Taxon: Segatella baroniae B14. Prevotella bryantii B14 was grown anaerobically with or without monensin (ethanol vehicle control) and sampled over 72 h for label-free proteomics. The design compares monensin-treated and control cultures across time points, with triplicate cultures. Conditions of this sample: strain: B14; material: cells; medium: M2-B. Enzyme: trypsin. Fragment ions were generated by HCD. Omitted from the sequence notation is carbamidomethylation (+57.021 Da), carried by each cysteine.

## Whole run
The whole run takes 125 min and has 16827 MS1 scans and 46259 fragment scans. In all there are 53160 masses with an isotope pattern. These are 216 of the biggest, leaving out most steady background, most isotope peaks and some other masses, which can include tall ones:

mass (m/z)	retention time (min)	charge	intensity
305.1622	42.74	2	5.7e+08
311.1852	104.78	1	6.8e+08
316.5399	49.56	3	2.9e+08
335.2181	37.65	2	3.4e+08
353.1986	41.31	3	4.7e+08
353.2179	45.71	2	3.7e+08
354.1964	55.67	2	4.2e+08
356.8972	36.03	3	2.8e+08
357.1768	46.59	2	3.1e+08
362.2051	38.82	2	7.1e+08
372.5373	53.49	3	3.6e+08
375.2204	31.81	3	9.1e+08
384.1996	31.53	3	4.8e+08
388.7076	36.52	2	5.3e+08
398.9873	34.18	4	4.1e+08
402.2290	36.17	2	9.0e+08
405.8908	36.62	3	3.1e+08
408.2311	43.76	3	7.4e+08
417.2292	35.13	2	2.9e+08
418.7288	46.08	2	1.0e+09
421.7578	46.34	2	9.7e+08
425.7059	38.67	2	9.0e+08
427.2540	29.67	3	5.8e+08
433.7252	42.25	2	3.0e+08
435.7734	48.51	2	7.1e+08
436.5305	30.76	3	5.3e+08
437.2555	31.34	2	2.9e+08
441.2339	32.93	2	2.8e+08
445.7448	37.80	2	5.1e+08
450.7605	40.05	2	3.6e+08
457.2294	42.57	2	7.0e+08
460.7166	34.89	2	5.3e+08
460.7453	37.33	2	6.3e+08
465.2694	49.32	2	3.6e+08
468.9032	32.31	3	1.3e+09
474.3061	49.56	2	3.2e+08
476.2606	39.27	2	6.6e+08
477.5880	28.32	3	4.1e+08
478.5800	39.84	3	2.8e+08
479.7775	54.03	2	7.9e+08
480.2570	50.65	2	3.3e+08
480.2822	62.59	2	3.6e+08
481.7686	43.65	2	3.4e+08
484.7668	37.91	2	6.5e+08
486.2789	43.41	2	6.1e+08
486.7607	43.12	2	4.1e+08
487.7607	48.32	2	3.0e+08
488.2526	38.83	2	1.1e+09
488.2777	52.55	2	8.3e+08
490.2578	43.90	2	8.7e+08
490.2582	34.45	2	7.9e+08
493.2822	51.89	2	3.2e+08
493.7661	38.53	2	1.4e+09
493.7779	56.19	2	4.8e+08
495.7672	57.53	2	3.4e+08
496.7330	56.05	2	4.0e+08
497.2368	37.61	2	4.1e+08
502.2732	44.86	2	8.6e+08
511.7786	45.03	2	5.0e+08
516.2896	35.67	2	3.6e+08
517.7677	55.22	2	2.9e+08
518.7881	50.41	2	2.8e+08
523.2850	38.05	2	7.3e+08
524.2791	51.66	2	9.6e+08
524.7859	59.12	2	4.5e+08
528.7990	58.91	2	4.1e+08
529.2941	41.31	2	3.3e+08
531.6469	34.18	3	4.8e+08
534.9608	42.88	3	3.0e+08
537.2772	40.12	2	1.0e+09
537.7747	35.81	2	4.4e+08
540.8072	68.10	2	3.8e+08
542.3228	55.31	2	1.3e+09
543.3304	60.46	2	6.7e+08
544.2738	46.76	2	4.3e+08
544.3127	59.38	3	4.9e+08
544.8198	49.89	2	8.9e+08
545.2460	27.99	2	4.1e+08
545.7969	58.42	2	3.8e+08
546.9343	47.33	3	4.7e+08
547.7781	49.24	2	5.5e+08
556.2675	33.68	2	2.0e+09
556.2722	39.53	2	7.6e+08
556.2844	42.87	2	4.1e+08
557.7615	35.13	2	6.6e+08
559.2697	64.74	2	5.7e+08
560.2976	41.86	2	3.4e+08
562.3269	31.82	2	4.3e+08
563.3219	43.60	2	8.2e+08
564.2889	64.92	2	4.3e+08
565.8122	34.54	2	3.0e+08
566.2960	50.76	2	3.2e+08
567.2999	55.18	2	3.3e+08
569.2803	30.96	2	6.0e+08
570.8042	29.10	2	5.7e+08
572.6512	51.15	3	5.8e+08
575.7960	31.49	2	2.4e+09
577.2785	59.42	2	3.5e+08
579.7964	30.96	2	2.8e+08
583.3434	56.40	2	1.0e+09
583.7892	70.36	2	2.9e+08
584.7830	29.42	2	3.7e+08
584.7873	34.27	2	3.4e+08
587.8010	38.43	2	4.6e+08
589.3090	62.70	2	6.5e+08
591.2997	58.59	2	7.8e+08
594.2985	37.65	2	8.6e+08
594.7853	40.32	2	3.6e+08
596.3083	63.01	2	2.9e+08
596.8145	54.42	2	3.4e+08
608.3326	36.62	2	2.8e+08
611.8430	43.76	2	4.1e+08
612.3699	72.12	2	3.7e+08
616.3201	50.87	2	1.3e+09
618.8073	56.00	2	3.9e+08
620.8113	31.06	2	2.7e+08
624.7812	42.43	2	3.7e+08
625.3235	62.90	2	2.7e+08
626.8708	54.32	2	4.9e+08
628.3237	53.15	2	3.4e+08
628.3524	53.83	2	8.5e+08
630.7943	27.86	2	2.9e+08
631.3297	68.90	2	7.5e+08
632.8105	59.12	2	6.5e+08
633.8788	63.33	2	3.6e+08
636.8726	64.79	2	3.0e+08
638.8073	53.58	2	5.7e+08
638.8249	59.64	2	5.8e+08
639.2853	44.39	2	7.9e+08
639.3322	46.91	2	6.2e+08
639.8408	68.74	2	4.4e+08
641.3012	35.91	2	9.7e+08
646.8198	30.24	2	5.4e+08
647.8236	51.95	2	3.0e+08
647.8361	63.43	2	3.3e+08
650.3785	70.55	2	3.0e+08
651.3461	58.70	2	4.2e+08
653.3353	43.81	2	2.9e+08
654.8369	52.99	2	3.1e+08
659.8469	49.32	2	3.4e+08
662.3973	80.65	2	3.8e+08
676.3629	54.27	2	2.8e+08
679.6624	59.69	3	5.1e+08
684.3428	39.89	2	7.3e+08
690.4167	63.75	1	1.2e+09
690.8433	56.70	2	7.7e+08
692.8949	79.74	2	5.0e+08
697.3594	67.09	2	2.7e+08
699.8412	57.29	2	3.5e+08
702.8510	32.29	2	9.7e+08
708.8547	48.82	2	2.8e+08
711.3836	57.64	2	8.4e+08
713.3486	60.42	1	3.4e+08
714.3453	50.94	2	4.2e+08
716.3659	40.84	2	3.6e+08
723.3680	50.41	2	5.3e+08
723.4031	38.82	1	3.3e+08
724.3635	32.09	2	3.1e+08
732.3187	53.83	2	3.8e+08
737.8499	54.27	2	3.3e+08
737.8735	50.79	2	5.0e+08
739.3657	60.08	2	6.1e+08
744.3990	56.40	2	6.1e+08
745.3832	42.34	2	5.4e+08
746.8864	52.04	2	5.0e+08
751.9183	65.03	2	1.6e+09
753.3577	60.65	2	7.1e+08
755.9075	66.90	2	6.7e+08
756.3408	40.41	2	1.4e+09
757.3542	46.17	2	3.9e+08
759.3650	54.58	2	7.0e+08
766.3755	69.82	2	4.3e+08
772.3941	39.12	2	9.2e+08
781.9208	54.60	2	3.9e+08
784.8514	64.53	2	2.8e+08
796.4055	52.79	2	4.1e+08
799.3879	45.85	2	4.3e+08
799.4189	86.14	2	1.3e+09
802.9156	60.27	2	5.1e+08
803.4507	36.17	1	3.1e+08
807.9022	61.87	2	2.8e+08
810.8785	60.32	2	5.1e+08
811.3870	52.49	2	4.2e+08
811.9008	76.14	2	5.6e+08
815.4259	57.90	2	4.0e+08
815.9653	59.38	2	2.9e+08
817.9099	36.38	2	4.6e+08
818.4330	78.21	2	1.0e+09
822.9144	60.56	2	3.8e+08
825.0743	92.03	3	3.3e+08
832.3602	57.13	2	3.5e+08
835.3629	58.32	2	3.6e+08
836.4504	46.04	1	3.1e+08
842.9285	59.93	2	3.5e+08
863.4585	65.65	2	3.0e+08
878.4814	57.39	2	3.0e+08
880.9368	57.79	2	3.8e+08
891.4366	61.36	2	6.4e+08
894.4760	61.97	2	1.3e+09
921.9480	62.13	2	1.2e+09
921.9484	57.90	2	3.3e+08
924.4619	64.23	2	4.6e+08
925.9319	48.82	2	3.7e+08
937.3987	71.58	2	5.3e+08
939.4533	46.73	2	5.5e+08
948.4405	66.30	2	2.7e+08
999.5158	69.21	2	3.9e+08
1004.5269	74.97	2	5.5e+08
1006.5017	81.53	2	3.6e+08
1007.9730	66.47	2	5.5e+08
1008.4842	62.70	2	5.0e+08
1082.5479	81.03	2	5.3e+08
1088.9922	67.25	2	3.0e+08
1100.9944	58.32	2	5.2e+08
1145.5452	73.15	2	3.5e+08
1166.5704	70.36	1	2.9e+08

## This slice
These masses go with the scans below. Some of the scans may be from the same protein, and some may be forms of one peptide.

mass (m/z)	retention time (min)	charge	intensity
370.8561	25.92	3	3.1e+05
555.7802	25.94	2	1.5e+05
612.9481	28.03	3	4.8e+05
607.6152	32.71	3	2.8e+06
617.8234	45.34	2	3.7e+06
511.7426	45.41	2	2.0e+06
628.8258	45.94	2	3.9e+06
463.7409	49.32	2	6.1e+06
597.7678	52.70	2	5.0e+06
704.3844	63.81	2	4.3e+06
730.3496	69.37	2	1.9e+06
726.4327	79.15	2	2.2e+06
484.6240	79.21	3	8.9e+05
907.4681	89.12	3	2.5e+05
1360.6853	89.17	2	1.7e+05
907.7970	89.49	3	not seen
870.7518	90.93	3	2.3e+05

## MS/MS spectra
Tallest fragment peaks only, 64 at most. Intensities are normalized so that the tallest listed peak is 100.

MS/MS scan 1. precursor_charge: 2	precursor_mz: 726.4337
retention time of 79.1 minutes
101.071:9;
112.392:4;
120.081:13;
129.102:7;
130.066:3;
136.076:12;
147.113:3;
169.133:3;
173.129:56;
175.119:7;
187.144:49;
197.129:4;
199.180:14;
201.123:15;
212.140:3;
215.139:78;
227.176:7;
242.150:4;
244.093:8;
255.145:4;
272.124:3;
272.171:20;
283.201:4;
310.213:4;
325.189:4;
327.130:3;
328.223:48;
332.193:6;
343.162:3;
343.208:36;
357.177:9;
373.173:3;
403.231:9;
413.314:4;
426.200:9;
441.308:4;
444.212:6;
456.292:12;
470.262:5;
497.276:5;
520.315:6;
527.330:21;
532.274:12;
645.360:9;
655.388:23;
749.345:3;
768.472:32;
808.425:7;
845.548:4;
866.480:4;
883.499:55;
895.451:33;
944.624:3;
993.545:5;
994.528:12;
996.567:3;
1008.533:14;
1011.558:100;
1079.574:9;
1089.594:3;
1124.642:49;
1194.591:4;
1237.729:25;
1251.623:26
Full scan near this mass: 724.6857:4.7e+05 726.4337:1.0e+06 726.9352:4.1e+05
Assignments: 175.119 = y1; 272.171 = y2; 343.208 = y3; 456.292 = y4; 527.330 = y5; 655.388 = y6; 768.472 = y7; 883.499 = y8; 1011.558 = y9; 1124.642 = y10; 1237.729 = y11; 215.139 = b2; 328.223 = b3; 441.308 = b4; 996.567 = b9; 255.145 = y2-NH3; 866.480 = y8-NH3; 993.545 = y9-H2O; 994.528 = y9-NH3; 497.276 = y9-H2O²⁺; 197.129 = b2-H2O; 310.213 = b3-H2O; 187.144 = a2; 413.314 = a4; 199.180 = internal LL-CO; 227.176 = internal LL; 242.150 = internal IQ; 244.093 = internal QD; 357.177 = internal IQD; 470.262 = internal LIQD; 101.071 = immonium Q
Interpretation: TLLIQDLQAIAPR (confidence 0.99)
From: Putative membrane protein (PBR_2084, D8DY48, Segatella baroniae)

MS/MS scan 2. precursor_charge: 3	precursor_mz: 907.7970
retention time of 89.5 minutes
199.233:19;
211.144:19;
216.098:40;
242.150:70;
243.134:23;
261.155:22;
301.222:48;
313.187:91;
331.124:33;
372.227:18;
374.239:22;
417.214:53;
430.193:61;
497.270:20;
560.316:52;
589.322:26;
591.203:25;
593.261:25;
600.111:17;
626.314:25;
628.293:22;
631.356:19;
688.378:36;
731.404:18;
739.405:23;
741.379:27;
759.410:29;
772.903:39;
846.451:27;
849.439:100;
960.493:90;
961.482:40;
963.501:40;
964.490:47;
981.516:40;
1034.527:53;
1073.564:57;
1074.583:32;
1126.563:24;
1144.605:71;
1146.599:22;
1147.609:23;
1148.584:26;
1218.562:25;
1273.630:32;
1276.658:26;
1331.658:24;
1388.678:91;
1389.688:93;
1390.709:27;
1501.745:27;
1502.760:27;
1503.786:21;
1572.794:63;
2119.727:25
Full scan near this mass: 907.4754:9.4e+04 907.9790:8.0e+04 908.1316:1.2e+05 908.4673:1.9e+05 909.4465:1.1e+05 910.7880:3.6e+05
Assignments: 261.155 = y2; 374.239 = y3; 589.322 = y5; 849.439 = y7; 963.501 = y8; 1034.527 = y9; 1147.609 = y10; 1276.658 = y11; 216.098 = b2; 331.124 = b3; 430.193 = b4; 593.261 = b5; 1218.562 = b11; 1331.658 = b12; 497.270 = internal PNTAL; 626.314 = internal PNTALE
Interpretation: NTDVYPNTALEILEIANPYTNLNK isolated at M+1 (confidence 0.99)
From: Putative membrane protein (PBR_2084, D8DY48, Segatella baroniae)

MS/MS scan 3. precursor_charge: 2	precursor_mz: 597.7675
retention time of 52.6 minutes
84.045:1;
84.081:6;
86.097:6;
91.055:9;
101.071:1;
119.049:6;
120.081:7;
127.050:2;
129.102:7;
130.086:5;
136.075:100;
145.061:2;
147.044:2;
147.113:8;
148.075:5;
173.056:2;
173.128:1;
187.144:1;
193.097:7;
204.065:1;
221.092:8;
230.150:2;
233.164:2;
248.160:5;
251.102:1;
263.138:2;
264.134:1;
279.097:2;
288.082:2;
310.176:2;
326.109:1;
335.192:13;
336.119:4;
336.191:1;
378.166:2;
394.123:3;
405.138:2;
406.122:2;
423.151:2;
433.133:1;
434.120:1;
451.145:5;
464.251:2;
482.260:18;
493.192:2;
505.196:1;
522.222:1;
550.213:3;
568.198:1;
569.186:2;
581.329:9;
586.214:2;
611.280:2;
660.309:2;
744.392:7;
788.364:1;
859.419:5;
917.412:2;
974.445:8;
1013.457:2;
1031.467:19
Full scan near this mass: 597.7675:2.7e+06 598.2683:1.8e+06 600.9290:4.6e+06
Assignments: 147.113 = y1; 248.160 = y2; 335.192 = y3; 482.260 = y4; 581.329 = y5; 744.392 = y6; 859.419 = y7; 974.445 = y8; 1031.467 = y9; 221.092 = b2; 336.119 = b3; 451.145 = b4; 129.102 = y1-H2O; 130.086 = y1-NH3; 230.150 = y2-H2O; 464.251 = y4-H2O; 1013.457 = y9-H2O; 433.133 = b4-H2O; 193.097 = a2; 423.151 = a4; 145.061 = internal GD-CO; 173.056 = internal GD; 251.102 = internal DY-CO; 263.138 = internal YV; 279.097 = internal DY; 288.082 = internal GDD; 378.166 = internal DYV; 394.123 = internal DDY; 493.192 = internal DDYV; 84.081 = immonium K-NH3; 120.081 = immonium F; 136.075 = immonium Y
Interpretation: YGDDYVFSTK (confidence 0.99)
From: Putative membrane protein (PBR_2084, D8DY48, Segatella baroniae)

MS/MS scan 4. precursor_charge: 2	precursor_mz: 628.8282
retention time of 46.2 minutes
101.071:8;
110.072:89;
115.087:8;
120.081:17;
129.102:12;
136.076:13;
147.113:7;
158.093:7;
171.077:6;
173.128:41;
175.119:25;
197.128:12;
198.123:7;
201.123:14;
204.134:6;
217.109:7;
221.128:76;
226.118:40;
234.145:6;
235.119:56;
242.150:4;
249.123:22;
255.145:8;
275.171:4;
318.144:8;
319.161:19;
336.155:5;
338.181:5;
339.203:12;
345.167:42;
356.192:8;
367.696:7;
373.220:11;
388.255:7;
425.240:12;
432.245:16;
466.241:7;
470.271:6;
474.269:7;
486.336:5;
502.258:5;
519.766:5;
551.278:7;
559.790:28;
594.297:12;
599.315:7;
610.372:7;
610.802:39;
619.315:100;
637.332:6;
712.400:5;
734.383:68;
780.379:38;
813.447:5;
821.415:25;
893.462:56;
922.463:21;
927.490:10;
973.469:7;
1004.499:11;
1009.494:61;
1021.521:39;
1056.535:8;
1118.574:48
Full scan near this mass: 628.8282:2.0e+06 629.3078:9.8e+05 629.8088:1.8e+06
Assignments: 147.113 = y1; 234.145 = y2; 470.271 = y4; 599.315 = y5; 712.400 = y6; 813.447 = y7; 927.490 = y8; 1056.535 = y9; 201.123 = b2; 129.102 = y1-H2O; 519.766 = y9-H2O²⁺; 173.128 = a2; 110.072 = immonium H
Interpretation: SLENTIEHVSK (confidence 0.99)
From: Putative membrane protein (PBR_2084, D8DY48, Segatella baroniae)
Likely co-fragmented peptide: TFSTSPYTPTR, charge 2, m/z 629.31; its peaks: 175.119 = y1; 249.123 = b2; 336.155 = b3; 373.220 = y3; 474.269 = y4; 637.332 = y5; 734.383 = y6; 821.415 = y7; 922.463 = y8; 1009.494 = y9

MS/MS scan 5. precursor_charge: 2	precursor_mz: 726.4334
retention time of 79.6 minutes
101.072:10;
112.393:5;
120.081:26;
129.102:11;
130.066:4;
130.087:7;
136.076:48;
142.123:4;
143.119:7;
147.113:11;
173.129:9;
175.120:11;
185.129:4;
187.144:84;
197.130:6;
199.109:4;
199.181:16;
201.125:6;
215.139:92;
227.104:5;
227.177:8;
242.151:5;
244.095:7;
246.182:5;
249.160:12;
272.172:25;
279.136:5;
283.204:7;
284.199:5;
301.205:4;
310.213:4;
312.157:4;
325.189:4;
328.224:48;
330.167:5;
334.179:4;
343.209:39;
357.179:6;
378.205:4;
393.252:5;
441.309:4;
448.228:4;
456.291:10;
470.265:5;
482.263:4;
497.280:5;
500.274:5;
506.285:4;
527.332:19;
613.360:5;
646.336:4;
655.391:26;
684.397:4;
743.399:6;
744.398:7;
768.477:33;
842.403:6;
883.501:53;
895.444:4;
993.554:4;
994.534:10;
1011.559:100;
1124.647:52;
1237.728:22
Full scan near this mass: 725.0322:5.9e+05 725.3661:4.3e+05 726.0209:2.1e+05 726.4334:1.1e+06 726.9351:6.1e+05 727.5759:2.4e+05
The same precursor as scan 1 and at about the same time. Recurring here: that scan's y4, y5, y6, y7, y8, y9, y10 and y11.
Assignments: 175.120 = y1; 272.172 = y2; 343.209 = y3; 456.291 = y4; 527.332 = y5; 655.391 = y6; 768.477 = y7; 883.501 = y8; 1011.559 = y9; 506.285 = y9²⁺; 1124.647 = y10; 1237.728 = y11; 215.139 = b2; 328.224 = b3; 441.309 = b4; 684.397 = b6; 993.554 = y9-H2O; 994.534 = y9-NH3; 497.280 = y9-H2O²⁺; 197.130 = b2-H2O; 310.213 = b3-H2O; 187.144 = a2; 185.129 = internal AI; 199.181 = internal LL-CO; 227.177 = internal LL; 242.151 = internal IQ; 244.095 = internal QD; 357.179 = internal IQD; 470.265 = internal LIQD; 101.072 = immonium Q
Interpretation: TLLIQDLQAIAPR (confidence 0.99)
From: Putative membrane protein (PBR_2084, D8DY48, Segatella baroniae)

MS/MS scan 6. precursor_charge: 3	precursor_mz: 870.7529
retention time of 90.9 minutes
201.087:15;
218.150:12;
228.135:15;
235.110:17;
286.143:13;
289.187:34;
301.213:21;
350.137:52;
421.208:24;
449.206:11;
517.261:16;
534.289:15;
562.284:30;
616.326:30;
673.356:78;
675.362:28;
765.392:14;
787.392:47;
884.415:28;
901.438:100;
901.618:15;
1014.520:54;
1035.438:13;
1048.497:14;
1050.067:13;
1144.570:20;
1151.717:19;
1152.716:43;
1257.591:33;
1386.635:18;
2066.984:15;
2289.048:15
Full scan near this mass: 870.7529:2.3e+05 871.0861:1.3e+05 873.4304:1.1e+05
Assignments: 218.150 = y2; 289.187 = y3; 616.326 = y6; 673.356 = y7; 787.392 = y8; 901.438 = y9; 1014.520 = y10; 1257.591 = y12; 1386.635 = y13; 235.110 = b2; 350.137 = b3; 449.206 = b4; 562.284 = b5; 675.362 = b6; 884.415 = y9-NH3; 421.208 = a4; 534.289 = a5; 201.087 = internal AE; 228.135 = internal LN
Interpretation: YADVLLMFAEAENELNNGPTEAAK (confidence 0.99)
From: Putative membrane protein (PBR_2084, D8DY48, Segatella baroniae)

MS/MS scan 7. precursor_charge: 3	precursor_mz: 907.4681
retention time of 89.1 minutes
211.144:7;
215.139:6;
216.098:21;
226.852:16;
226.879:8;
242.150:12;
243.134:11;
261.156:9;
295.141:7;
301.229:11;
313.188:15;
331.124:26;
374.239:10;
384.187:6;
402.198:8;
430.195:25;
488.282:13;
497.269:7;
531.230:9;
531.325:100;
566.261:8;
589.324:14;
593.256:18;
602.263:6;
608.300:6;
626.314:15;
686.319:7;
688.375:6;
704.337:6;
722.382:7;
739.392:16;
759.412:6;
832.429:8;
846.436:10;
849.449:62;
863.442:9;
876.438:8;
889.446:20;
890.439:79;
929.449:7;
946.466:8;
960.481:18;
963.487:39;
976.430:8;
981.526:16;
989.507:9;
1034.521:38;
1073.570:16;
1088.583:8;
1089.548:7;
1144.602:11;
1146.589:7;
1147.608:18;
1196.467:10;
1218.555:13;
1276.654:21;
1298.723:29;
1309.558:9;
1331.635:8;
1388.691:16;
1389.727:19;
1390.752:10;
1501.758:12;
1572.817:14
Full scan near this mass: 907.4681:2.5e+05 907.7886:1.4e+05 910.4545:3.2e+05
Assignments: 261.156 = y2; 374.239 = y3; 488.282 = y4; 589.324 = y5; 849.449 = y7; 963.487 = y8; 1034.521 = y9; 1147.608 = y10; 1276.654 = y11; 1389.727 = y12; 216.098 = b2; 331.124 = b3; 430.195 = b4; 593.256 = b5; 976.430 = b9; 1218.555 = b11; 1331.635 = b12; 832.429 = y7-NH3; 946.466 = y8-NH3; 402.198 = a4; 384.187 = internal PNTA; 497.269 = internal PNTAL; 626.314 = internal PNTALE
Interpretation: NTDVYPNTALEILEIANPYTNLNK (confidence 0.90)
From: Putative membrane protein (PBR_2084, D8DY48, Segatella baroniae)

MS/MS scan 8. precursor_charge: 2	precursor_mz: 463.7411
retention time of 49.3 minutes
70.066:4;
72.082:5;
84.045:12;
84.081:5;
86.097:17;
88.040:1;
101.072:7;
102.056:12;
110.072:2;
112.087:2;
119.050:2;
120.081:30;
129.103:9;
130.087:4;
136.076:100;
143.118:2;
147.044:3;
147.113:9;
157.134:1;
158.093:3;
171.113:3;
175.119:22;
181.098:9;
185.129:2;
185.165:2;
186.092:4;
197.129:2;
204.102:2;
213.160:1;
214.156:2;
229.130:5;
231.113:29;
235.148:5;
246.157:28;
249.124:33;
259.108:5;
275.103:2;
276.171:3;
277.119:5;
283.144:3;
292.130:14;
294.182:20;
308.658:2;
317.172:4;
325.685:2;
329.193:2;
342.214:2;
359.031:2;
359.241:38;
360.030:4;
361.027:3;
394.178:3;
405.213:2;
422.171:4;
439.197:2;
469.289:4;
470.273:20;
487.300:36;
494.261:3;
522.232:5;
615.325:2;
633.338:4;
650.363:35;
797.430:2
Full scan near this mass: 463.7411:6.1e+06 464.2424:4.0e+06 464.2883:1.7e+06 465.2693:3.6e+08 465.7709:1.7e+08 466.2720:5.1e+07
Assignments: 175.119 = y1; 246.157 = y2; 359.241 = y3; 487.300 = y4; 650.363 = y5; 325.685 = y5²⁺; 797.430 = y6; 277.119 = b2; 158.093 = y1-NH3; 229.130 = y2-NH3; 342.214 = y3-NH3; 469.289 = y4-H2O; 470.273 = y4-NH3; 633.338 = y5-NH3; 317.172 = y5-NH3²⁺; 259.108 = b2-H2O; 422.171 = b3-H2O; 102.056 = a1; 249.124 = a2; 157.134 = internal IA-CO; 185.129 = internal IA; 292.130 = internal YQ; 405.213 = internal YQI; 439.197 = internal FYQ; 84.045 = immonium E-H2O; 86.097 = immonium L/I; 101.072 = immonium Q; 112.087 = immonium R-NH3; 120.081 = immonium F; 136.076 = immonium Y
Interpretation: EFYQIAR (confidence 0.99)
From: Putative membrane protein (PBR_2084, D8DY48, Segatella baroniae)

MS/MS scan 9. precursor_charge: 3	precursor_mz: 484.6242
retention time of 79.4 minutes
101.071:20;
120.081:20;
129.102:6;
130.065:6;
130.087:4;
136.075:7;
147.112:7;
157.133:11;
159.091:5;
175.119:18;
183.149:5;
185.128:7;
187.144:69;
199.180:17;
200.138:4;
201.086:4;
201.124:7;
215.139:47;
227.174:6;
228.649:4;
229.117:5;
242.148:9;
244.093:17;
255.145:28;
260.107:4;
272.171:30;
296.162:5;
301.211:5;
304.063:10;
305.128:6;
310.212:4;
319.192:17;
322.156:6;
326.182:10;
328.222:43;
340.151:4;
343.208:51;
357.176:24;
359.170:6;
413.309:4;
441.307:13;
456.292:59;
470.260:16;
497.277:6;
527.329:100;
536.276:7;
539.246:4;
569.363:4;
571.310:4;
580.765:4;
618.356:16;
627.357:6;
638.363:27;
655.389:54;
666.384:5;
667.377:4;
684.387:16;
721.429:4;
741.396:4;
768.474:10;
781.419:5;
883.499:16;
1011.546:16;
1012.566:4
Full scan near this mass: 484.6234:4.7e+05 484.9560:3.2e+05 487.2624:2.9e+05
The same neutral mass as scan 5, in a different charge state and at about the same time. The peaks in common include scan 5's y2, y3, y4, y5, y6, y7, y8 and y9.
Assignments: 175.119 = y1; 272.171 = y2; 343.208 = y3; 456.292 = y4; 228.649 = y4²⁺; 527.329 = y5; 655.389 = y6; 768.474 = y7; 883.499 = y8; 1011.546 = y9; 215.139 = b2; 328.222 = b3; 441.307 = b4; 569.363 = b5; 684.387 = b6; 255.145 = y2-NH3; 326.182 = y3-NH3; 638.363 = y6-NH3; 497.277 = y9-H2O²⁺; 310.212 = b3-H2O; 666.384 = b6-H2O; 187.144 = a2; 413.309 = a4; 157.133 = internal AI-CO; 185.128 = internal AI; 199.180 = internal LL-CO; 201.124 = internal DL-CO; 227.174 = internal LL; 229.117 = internal DL; 242.148 = internal IQ; 244.093 = internal QD; 357.176 = internal IQD; 470.260 = internal LIQD; 101.071 = immonium Q
Interpretation: TLLIQDLQAIAPR (confidence 0.99)
From: Putative membrane protein (PBR_2084, D8DY48, Segatella baroniae)

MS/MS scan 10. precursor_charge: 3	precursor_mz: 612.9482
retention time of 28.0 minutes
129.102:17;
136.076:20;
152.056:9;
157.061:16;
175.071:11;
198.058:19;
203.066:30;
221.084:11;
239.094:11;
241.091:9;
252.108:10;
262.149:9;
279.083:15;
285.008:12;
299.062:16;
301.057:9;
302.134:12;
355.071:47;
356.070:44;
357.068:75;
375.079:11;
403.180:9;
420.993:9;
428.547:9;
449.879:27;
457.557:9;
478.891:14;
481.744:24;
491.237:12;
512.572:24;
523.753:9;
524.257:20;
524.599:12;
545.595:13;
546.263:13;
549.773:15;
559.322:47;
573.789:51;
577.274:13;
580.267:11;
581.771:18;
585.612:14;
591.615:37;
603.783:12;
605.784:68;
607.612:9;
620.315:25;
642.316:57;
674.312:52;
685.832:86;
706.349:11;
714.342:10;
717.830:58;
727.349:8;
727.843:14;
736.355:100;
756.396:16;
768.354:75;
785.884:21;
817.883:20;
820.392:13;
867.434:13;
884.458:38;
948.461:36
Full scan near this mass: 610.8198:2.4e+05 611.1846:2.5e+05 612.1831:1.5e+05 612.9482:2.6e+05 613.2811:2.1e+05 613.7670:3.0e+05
Assignments: 620.315 = y5; 577.274 = y9²⁺; 605.784 = y10²⁺; 674.312 = y11²⁺; 717.830 = y12²⁺; 768.354 = y13²⁺; 512.572 = y13³⁺; 817.883 = y14²⁺; 545.595 = y14³⁺; 203.066 = b2; 302.134 = b3; 403.180 = b4; 573.789 = y10-CH4SO²⁺; 642.316 = y11-CH4SO²⁺; 685.832 = y12-CH4SO²⁺; 736.355 = y13-CH4SO²⁺; 785.884 = y14-CH4SO²⁺; 175.071 = a2; 591.615 = p-CH4SO³⁺; 136.076 = immonium Y
Interpretation: SDVTSHGTM[+15.9949]ERPANYR (confidence 0.90)
From: Putative membrane protein (PBR_2084, D8DY48, Segatella baroniae)

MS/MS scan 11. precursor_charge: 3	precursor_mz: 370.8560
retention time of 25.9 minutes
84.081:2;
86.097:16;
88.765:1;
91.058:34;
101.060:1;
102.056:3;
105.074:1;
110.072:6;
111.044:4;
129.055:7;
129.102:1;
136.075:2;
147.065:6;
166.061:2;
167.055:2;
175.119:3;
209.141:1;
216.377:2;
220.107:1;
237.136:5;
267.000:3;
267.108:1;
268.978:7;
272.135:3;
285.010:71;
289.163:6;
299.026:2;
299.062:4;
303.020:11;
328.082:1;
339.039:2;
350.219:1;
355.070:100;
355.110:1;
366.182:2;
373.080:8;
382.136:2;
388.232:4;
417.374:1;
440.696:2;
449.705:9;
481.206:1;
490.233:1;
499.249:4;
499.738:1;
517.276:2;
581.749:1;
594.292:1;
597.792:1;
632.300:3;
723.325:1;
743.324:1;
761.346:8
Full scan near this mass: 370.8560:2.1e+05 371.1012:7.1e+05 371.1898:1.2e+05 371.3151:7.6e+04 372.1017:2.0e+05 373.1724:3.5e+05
Assignments: 175.119 = y1; 289.163 = y2; 388.232 = y3; 517.276 = y4; 632.300 = y5; 761.346 = y6; 449.705 = y7²⁺; 350.219 = b3; 594.292 = b5; 723.325 = b6; 272.135 = y2-NH3; 743.324 = y6-H2O; 440.696 = y7-H2O²⁺; 490.233 = y8-H2O²⁺; 86.097 = immonium L/I; 102.056 = immonium E; 110.072 = immonium H
Interpretation: IVHEDEVNR (confidence 0.99)
From: Acyltransferase domain protein (PBR_2365, D8DU90, Segatella baroniae)

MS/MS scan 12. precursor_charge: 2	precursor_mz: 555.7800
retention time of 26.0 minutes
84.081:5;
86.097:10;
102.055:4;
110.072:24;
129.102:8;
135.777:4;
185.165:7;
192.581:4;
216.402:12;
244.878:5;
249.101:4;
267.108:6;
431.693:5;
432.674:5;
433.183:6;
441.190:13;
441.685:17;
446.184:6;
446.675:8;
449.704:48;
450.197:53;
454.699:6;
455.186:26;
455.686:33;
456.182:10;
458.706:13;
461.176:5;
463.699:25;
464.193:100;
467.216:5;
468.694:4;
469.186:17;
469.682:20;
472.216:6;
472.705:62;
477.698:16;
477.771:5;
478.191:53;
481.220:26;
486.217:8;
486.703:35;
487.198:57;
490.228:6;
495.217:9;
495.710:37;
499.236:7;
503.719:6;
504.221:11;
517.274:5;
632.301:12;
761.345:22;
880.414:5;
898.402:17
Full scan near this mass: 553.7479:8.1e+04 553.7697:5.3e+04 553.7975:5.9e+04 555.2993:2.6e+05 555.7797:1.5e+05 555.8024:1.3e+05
The same neutral mass as scan 11, at another charge and at about the same time. Shared peaks include scan 11's y4, y5, y6 and y7²⁺.
Assignments: 517.274 = y4; 632.301 = y5; 761.345 = y6; 898.402 = y7; 449.704 = y7²⁺; 499.236 = y8²⁺; 441.190 = y7-NH3²⁺; 490.228 = y8-H2O²⁺; 185.165 = a2; 86.097 = immonium L/I; 102.055 = immonium E; 110.072 = immonium H
Interpretation: IVHEDEVNR (confidence 0.99)
From: Acyltransferase domain protein (PBR_2365, D8DU90, Segatella baroniae)

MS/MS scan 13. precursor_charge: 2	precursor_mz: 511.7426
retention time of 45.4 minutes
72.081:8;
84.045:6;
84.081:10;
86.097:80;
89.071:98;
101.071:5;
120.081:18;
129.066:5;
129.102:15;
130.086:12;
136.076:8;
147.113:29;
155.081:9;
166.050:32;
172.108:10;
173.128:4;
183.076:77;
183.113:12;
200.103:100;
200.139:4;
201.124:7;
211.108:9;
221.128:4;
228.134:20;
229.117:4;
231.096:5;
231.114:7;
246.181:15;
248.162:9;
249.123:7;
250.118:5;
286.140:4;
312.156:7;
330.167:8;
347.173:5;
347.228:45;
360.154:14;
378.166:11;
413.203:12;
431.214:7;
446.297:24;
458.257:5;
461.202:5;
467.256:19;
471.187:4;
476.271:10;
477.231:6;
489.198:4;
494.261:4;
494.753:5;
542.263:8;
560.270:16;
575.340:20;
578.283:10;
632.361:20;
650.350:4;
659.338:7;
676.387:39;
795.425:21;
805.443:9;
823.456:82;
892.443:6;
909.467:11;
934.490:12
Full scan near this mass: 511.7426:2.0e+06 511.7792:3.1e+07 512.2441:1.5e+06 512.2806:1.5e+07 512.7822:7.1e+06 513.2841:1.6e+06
Assignments: 147.113 = y1; 650.350 = y5; 129.066 = b2; 129.102 = y1-H2O; 130.086 = y1-NH3; 101.071 = a2; 84.045 = immonium E-H2O; 84.081 = immonium K-NH3; 86.097 = immonium L/I; 120.081 = immonium F
Interpretation: AGDEDLFQK (confidence 0.90)
From: Putative membrane protein (PBR_2084, D8DY48, Segatella baroniae)
Likely co-fragmented peptide: INYGVEVTK, charge 2, m/z 511.78; its peaks: 228.134 = b2; 248.162 = y2; 347.228 = y3; 476.271 = y4; 575.340 = y5; 632.361 = y6; 795.425 = y7; 909.467 = y8

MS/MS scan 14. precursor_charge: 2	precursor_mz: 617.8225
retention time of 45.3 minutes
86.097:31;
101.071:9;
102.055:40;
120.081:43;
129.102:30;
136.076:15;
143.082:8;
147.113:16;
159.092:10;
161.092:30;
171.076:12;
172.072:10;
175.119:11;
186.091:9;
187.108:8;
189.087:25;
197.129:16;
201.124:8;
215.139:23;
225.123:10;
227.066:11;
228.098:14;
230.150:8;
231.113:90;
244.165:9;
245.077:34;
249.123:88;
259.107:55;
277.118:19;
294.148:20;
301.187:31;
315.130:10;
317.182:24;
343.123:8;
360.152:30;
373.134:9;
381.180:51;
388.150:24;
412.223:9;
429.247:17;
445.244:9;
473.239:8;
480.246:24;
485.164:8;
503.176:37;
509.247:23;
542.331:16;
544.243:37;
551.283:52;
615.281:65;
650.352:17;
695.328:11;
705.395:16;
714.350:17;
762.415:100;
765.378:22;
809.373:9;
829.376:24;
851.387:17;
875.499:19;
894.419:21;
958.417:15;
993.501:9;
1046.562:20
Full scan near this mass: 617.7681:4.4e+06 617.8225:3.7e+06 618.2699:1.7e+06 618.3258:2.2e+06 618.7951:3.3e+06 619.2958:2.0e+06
Assignments: 147.113 = y1; 244.165 = y2; 301.187 = y3; 429.247 = y4; 542.331 = y5; 705.395 = y6; 762.415 = y7; 875.499 = y8; 1046.562 = y10; 189.087 = b2; 360.152 = b4; 473.239 = b5; 129.102 = y1-H2O; 412.223 = y4-NH3; 171.076 = b2-H2O; 228.098 = b3-H2O; 343.123 = b4-NH3; 161.092 = a2; 445.244 = a5; 86.097 = immonium L/I; 101.071 = immonium Q; 136.076 = immonium Y
Interpretation: TSGNIGYIQGPK (confidence 0.99)
From: Putative membrane protein (PBR_2084, D8DY48, Segatella baroniae)
Likely co-fragmented peptide: EFEDVAYSM[+15.9949]K, charge 2, m/z 617.77; its peaks: 277.118 = b2; 294.148 = y2; 381.180 = y3; 544.243 = y4; 615.281 = y5; 714.350 = y6; 829.376 = y7; 958.417 = y8

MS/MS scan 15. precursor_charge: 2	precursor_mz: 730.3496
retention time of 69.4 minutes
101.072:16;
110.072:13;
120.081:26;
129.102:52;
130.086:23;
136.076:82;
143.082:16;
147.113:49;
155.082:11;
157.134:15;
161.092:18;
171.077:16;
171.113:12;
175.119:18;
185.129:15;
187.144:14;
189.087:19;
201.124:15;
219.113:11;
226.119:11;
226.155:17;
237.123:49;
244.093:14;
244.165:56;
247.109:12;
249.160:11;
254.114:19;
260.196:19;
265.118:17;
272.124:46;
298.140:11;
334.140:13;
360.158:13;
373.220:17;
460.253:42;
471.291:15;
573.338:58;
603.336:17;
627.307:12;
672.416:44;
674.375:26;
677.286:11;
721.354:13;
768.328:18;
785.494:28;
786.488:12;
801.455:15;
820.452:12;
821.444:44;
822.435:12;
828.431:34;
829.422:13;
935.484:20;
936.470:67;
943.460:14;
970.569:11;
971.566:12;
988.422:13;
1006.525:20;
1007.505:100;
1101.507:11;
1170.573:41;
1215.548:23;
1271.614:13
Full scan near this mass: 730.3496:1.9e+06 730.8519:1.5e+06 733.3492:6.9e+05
Assignments: 147.113 = y1; 129.102 = y1-H2O; 130.086 = y1-NH3; 171.113 = a2; 721.354 = p-H2O²⁺; 101.072 = immonium Q
Interpretation: TPAEWAQWVEDK (confidence 0.25)
From: Acyltransferase domain protein (PBR_2365, D8DU90, Segatella baroniae), if the peptide is right

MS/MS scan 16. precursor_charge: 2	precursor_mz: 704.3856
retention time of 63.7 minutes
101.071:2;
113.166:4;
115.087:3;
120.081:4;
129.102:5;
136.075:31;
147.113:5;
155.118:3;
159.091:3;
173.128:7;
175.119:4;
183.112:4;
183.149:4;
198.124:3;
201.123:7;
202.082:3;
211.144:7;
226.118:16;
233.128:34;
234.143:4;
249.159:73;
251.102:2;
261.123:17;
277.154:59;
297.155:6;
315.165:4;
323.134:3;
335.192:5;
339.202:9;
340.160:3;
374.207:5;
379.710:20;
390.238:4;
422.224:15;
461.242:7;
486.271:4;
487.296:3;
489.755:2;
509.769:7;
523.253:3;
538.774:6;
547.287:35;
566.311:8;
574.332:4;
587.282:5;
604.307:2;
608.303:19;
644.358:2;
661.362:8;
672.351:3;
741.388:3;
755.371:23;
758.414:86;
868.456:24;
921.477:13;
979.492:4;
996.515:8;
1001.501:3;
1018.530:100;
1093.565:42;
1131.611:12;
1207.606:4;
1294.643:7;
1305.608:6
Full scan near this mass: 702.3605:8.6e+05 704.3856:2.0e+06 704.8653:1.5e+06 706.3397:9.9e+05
Assignments: 175.119 = y1; 574.332 = y5; 661.362 = y6; 758.414 = y7; 379.710 = y7²⁺; 461.242 = y8²⁺; 1018.530 = y9; 509.769 = y9²⁺; 1131.611 = y10; 566.311 = y10²⁺; 277.154 = b2; 390.238 = b3; 487.296 = b4; 921.477 = b8; 741.388 = y7-NH3; 1001.501 = y9-NH3; 249.159 = a2; 183.149 = internal LP-CO; 211.144 = internal LP; 233.128 = internal PY-CO; 261.123 = internal PY; 374.207 = internal LPY; 101.071 = immonium Q; 136.075 = immonium Y
Interpretation: YILPYPSSAIQR (confidence 0.99)
From: Putative membrane protein (PBR_2084, D8DY48, Segatella baroniae)

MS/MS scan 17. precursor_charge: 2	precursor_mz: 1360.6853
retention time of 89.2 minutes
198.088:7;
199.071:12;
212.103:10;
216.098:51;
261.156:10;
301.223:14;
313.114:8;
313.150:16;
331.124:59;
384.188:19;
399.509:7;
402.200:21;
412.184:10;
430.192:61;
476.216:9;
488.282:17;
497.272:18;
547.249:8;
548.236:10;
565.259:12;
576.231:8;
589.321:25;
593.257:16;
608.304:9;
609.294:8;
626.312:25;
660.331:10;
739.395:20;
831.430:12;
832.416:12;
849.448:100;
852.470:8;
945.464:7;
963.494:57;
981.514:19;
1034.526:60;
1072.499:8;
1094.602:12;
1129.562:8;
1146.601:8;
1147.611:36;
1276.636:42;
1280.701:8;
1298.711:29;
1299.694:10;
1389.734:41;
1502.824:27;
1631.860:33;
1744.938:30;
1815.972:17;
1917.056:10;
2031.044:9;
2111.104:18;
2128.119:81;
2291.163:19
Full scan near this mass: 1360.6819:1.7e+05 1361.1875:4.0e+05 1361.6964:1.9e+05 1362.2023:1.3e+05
Same neutral mass as scan 7, at another charge and at about the same time. Shared peaks include scan 7's y4, y5, y7, y8, y9, y10, y11 and y12.
Assignments: 261.156 = y2; 488.282 = y4; 589.321 = y5; 849.448 = y7; 963.494 = y8; 1034.526 = y9; 1147.611 = y10; 1276.636 = y11; 1389.734 = y12; 1502.824 = y13; 1631.860 = y14; 1744.938 = y15; 1815.972 = y16; 1917.056 = y17; 2031.044 = y18; 2128.119 = y19; 2291.163 = y20; 216.098 = b2; 331.124 = b3; 430.192 = b4; 593.257 = b5; 831.430 = y7-H2O; 832.416 = y7-NH3; 945.464 = y8-H2O; 2111.104 = y19-NH3; 198.088 = b2-H2O; 199.071 = b2-NH3; 313.114 = b3-H2O; 412.184 = b4-H2O; 576.231 = b5-NH3; 1072.499 = b10-NH3; 402.200 = a4; 565.259 = a5; 212.103 = internal PN; 313.150 = internal PNT; 384.188 = internal PNTA; 476.216 = internal YPNT; 497.272 = internal PNTAL; 626.312 = internal PNTALE
Interpretation: NTDVYPNTALEILEIANPYTNLNK (confidence 0.99)
From: Putative membrane protein (PBR_2084, D8DY48, Segatella baroniae)

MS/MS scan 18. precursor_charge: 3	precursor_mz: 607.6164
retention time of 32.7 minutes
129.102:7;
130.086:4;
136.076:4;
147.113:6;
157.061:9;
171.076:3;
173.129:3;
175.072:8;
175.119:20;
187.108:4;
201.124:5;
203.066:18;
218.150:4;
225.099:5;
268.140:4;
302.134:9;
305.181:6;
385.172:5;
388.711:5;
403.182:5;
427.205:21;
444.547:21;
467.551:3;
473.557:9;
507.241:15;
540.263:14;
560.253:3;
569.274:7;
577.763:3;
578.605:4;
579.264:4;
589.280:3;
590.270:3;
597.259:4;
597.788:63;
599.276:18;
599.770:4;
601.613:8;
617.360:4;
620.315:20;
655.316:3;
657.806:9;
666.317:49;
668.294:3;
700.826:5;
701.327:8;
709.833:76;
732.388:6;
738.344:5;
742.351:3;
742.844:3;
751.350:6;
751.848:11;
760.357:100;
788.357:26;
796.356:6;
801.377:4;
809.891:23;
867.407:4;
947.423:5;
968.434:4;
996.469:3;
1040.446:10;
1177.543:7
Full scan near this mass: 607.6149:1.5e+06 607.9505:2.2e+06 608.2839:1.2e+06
Relative to scan 10, the neutral mass is about 16.00 Da lighter. Recurring here: that scan's b2, b3, b4 and y5. Moved by the same mass, divided by the ion's charge: that scan's y9²⁺ to 569.274, y10²⁺ to 597.788, y11²⁺ to 666.317, y12²⁺ to 709.833, y13²⁺ to 760.357.
Assignments: 175.119 = y1; 620.315 = y5; 388.711 = y6²⁺; 569.274 = y9²⁺; 597.788 = y10²⁺; 666.317 = y11²⁺; 709.833 = y12²⁺; 760.357 = y13²⁺; 507.241 = y13³⁺; 809.891 = y14²⁺; 540.263 = y14³⁺; 867.407 = y15²⁺; 578.605 = y15³⁺; 203.066 = b2; 302.134 = b3; 403.182 = b4; 1177.543 = y10-NH3; 589.280 = y10-NH3²⁺; 657.806 = y11-NH3²⁺; 700.826 = y12-H2O²⁺; 701.327 = y12-NH3²⁺; 751.350 = y13-H2O²⁺; 751.848 = y13-NH3²⁺; 801.377 = y14-NH3²⁺; 385.172 = b4-H2O; 175.072 = a2; 601.613 = p-H2O³⁺; 173.129 = internal VT-CO; 201.124 = internal VT; 225.099 = internal SH; 136.076 = immonium Y
Interpretation: SDVTSHGTMERPANYR (confidence 0.99)
From: Putative membrane protein (PBR_2084, D8DY48, Segatella baroniae)

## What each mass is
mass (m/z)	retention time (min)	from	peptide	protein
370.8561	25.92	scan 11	IVHEDEVNR	Acyltransferase domain protein (D8DU90)
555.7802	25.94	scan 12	IVHEDEVNR	Acyltransferase domain protein (D8DU90)
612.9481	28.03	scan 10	SDVTSHGTM[+15.9949]ERPANYR	Putative membrane protein (D8DY48)
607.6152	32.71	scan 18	SDVTSHGTMERPANYR	Putative membrane protein (D8DY48)
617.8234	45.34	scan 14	TSGNIGYIQGPK	Putative membrane protein (D8DY48)
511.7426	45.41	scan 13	AGDEDLFQK	Putative membrane protein (D8DY48)
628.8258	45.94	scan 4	SLENTIEHVSK	Putative membrane protein (D8DY48)
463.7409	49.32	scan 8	EFYQIAR	Putative membrane protein (D8DY48)
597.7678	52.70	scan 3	YGDDYVFSTK	Putative membrane protein (D8DY48)
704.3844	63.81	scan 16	YILPYPSSAIQR	Putative membrane protein (D8DY48)
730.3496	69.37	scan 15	TPAEWAQWVEDK (only a guess)	Acyltransferase domain protein (D8DU90), if the peptide is right
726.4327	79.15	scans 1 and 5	TLLIQDLQAIAPR	Putative membrane protein (D8DY48)
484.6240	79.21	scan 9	TLLIQDLQAIAPR	Putative membrane protein (D8DY48)
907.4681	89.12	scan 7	NTDVYPNTALEILEIANPYTNLNK	Putative membrane protein (D8DY48)
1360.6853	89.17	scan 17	NTDVYPNTALEILEIANPYTNLNK	Putative membrane protein (D8DY48)
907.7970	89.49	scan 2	NTDVYPNTALEILEIANPYTNLNK isolated at M+1	Putative membrane protein (D8DY48)
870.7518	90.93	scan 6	YADVLLMFAEAENELNNGPTEAAK	Putative membrane protein (D8DY48)

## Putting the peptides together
- Scans 1, 2, 3, 4, 5, 6, 7, 8, 9, 10, 13, 14, 16, 17 and 18: 10 peptides of Putative membrane protein (PBR_2084, D8DY48, Segatella baroniae). These scans cover residues 31-40, 130-138, 185-197, 203-213, 237-259, 305-316, 413-436, 554-577 and 658-669 of its 682 residues.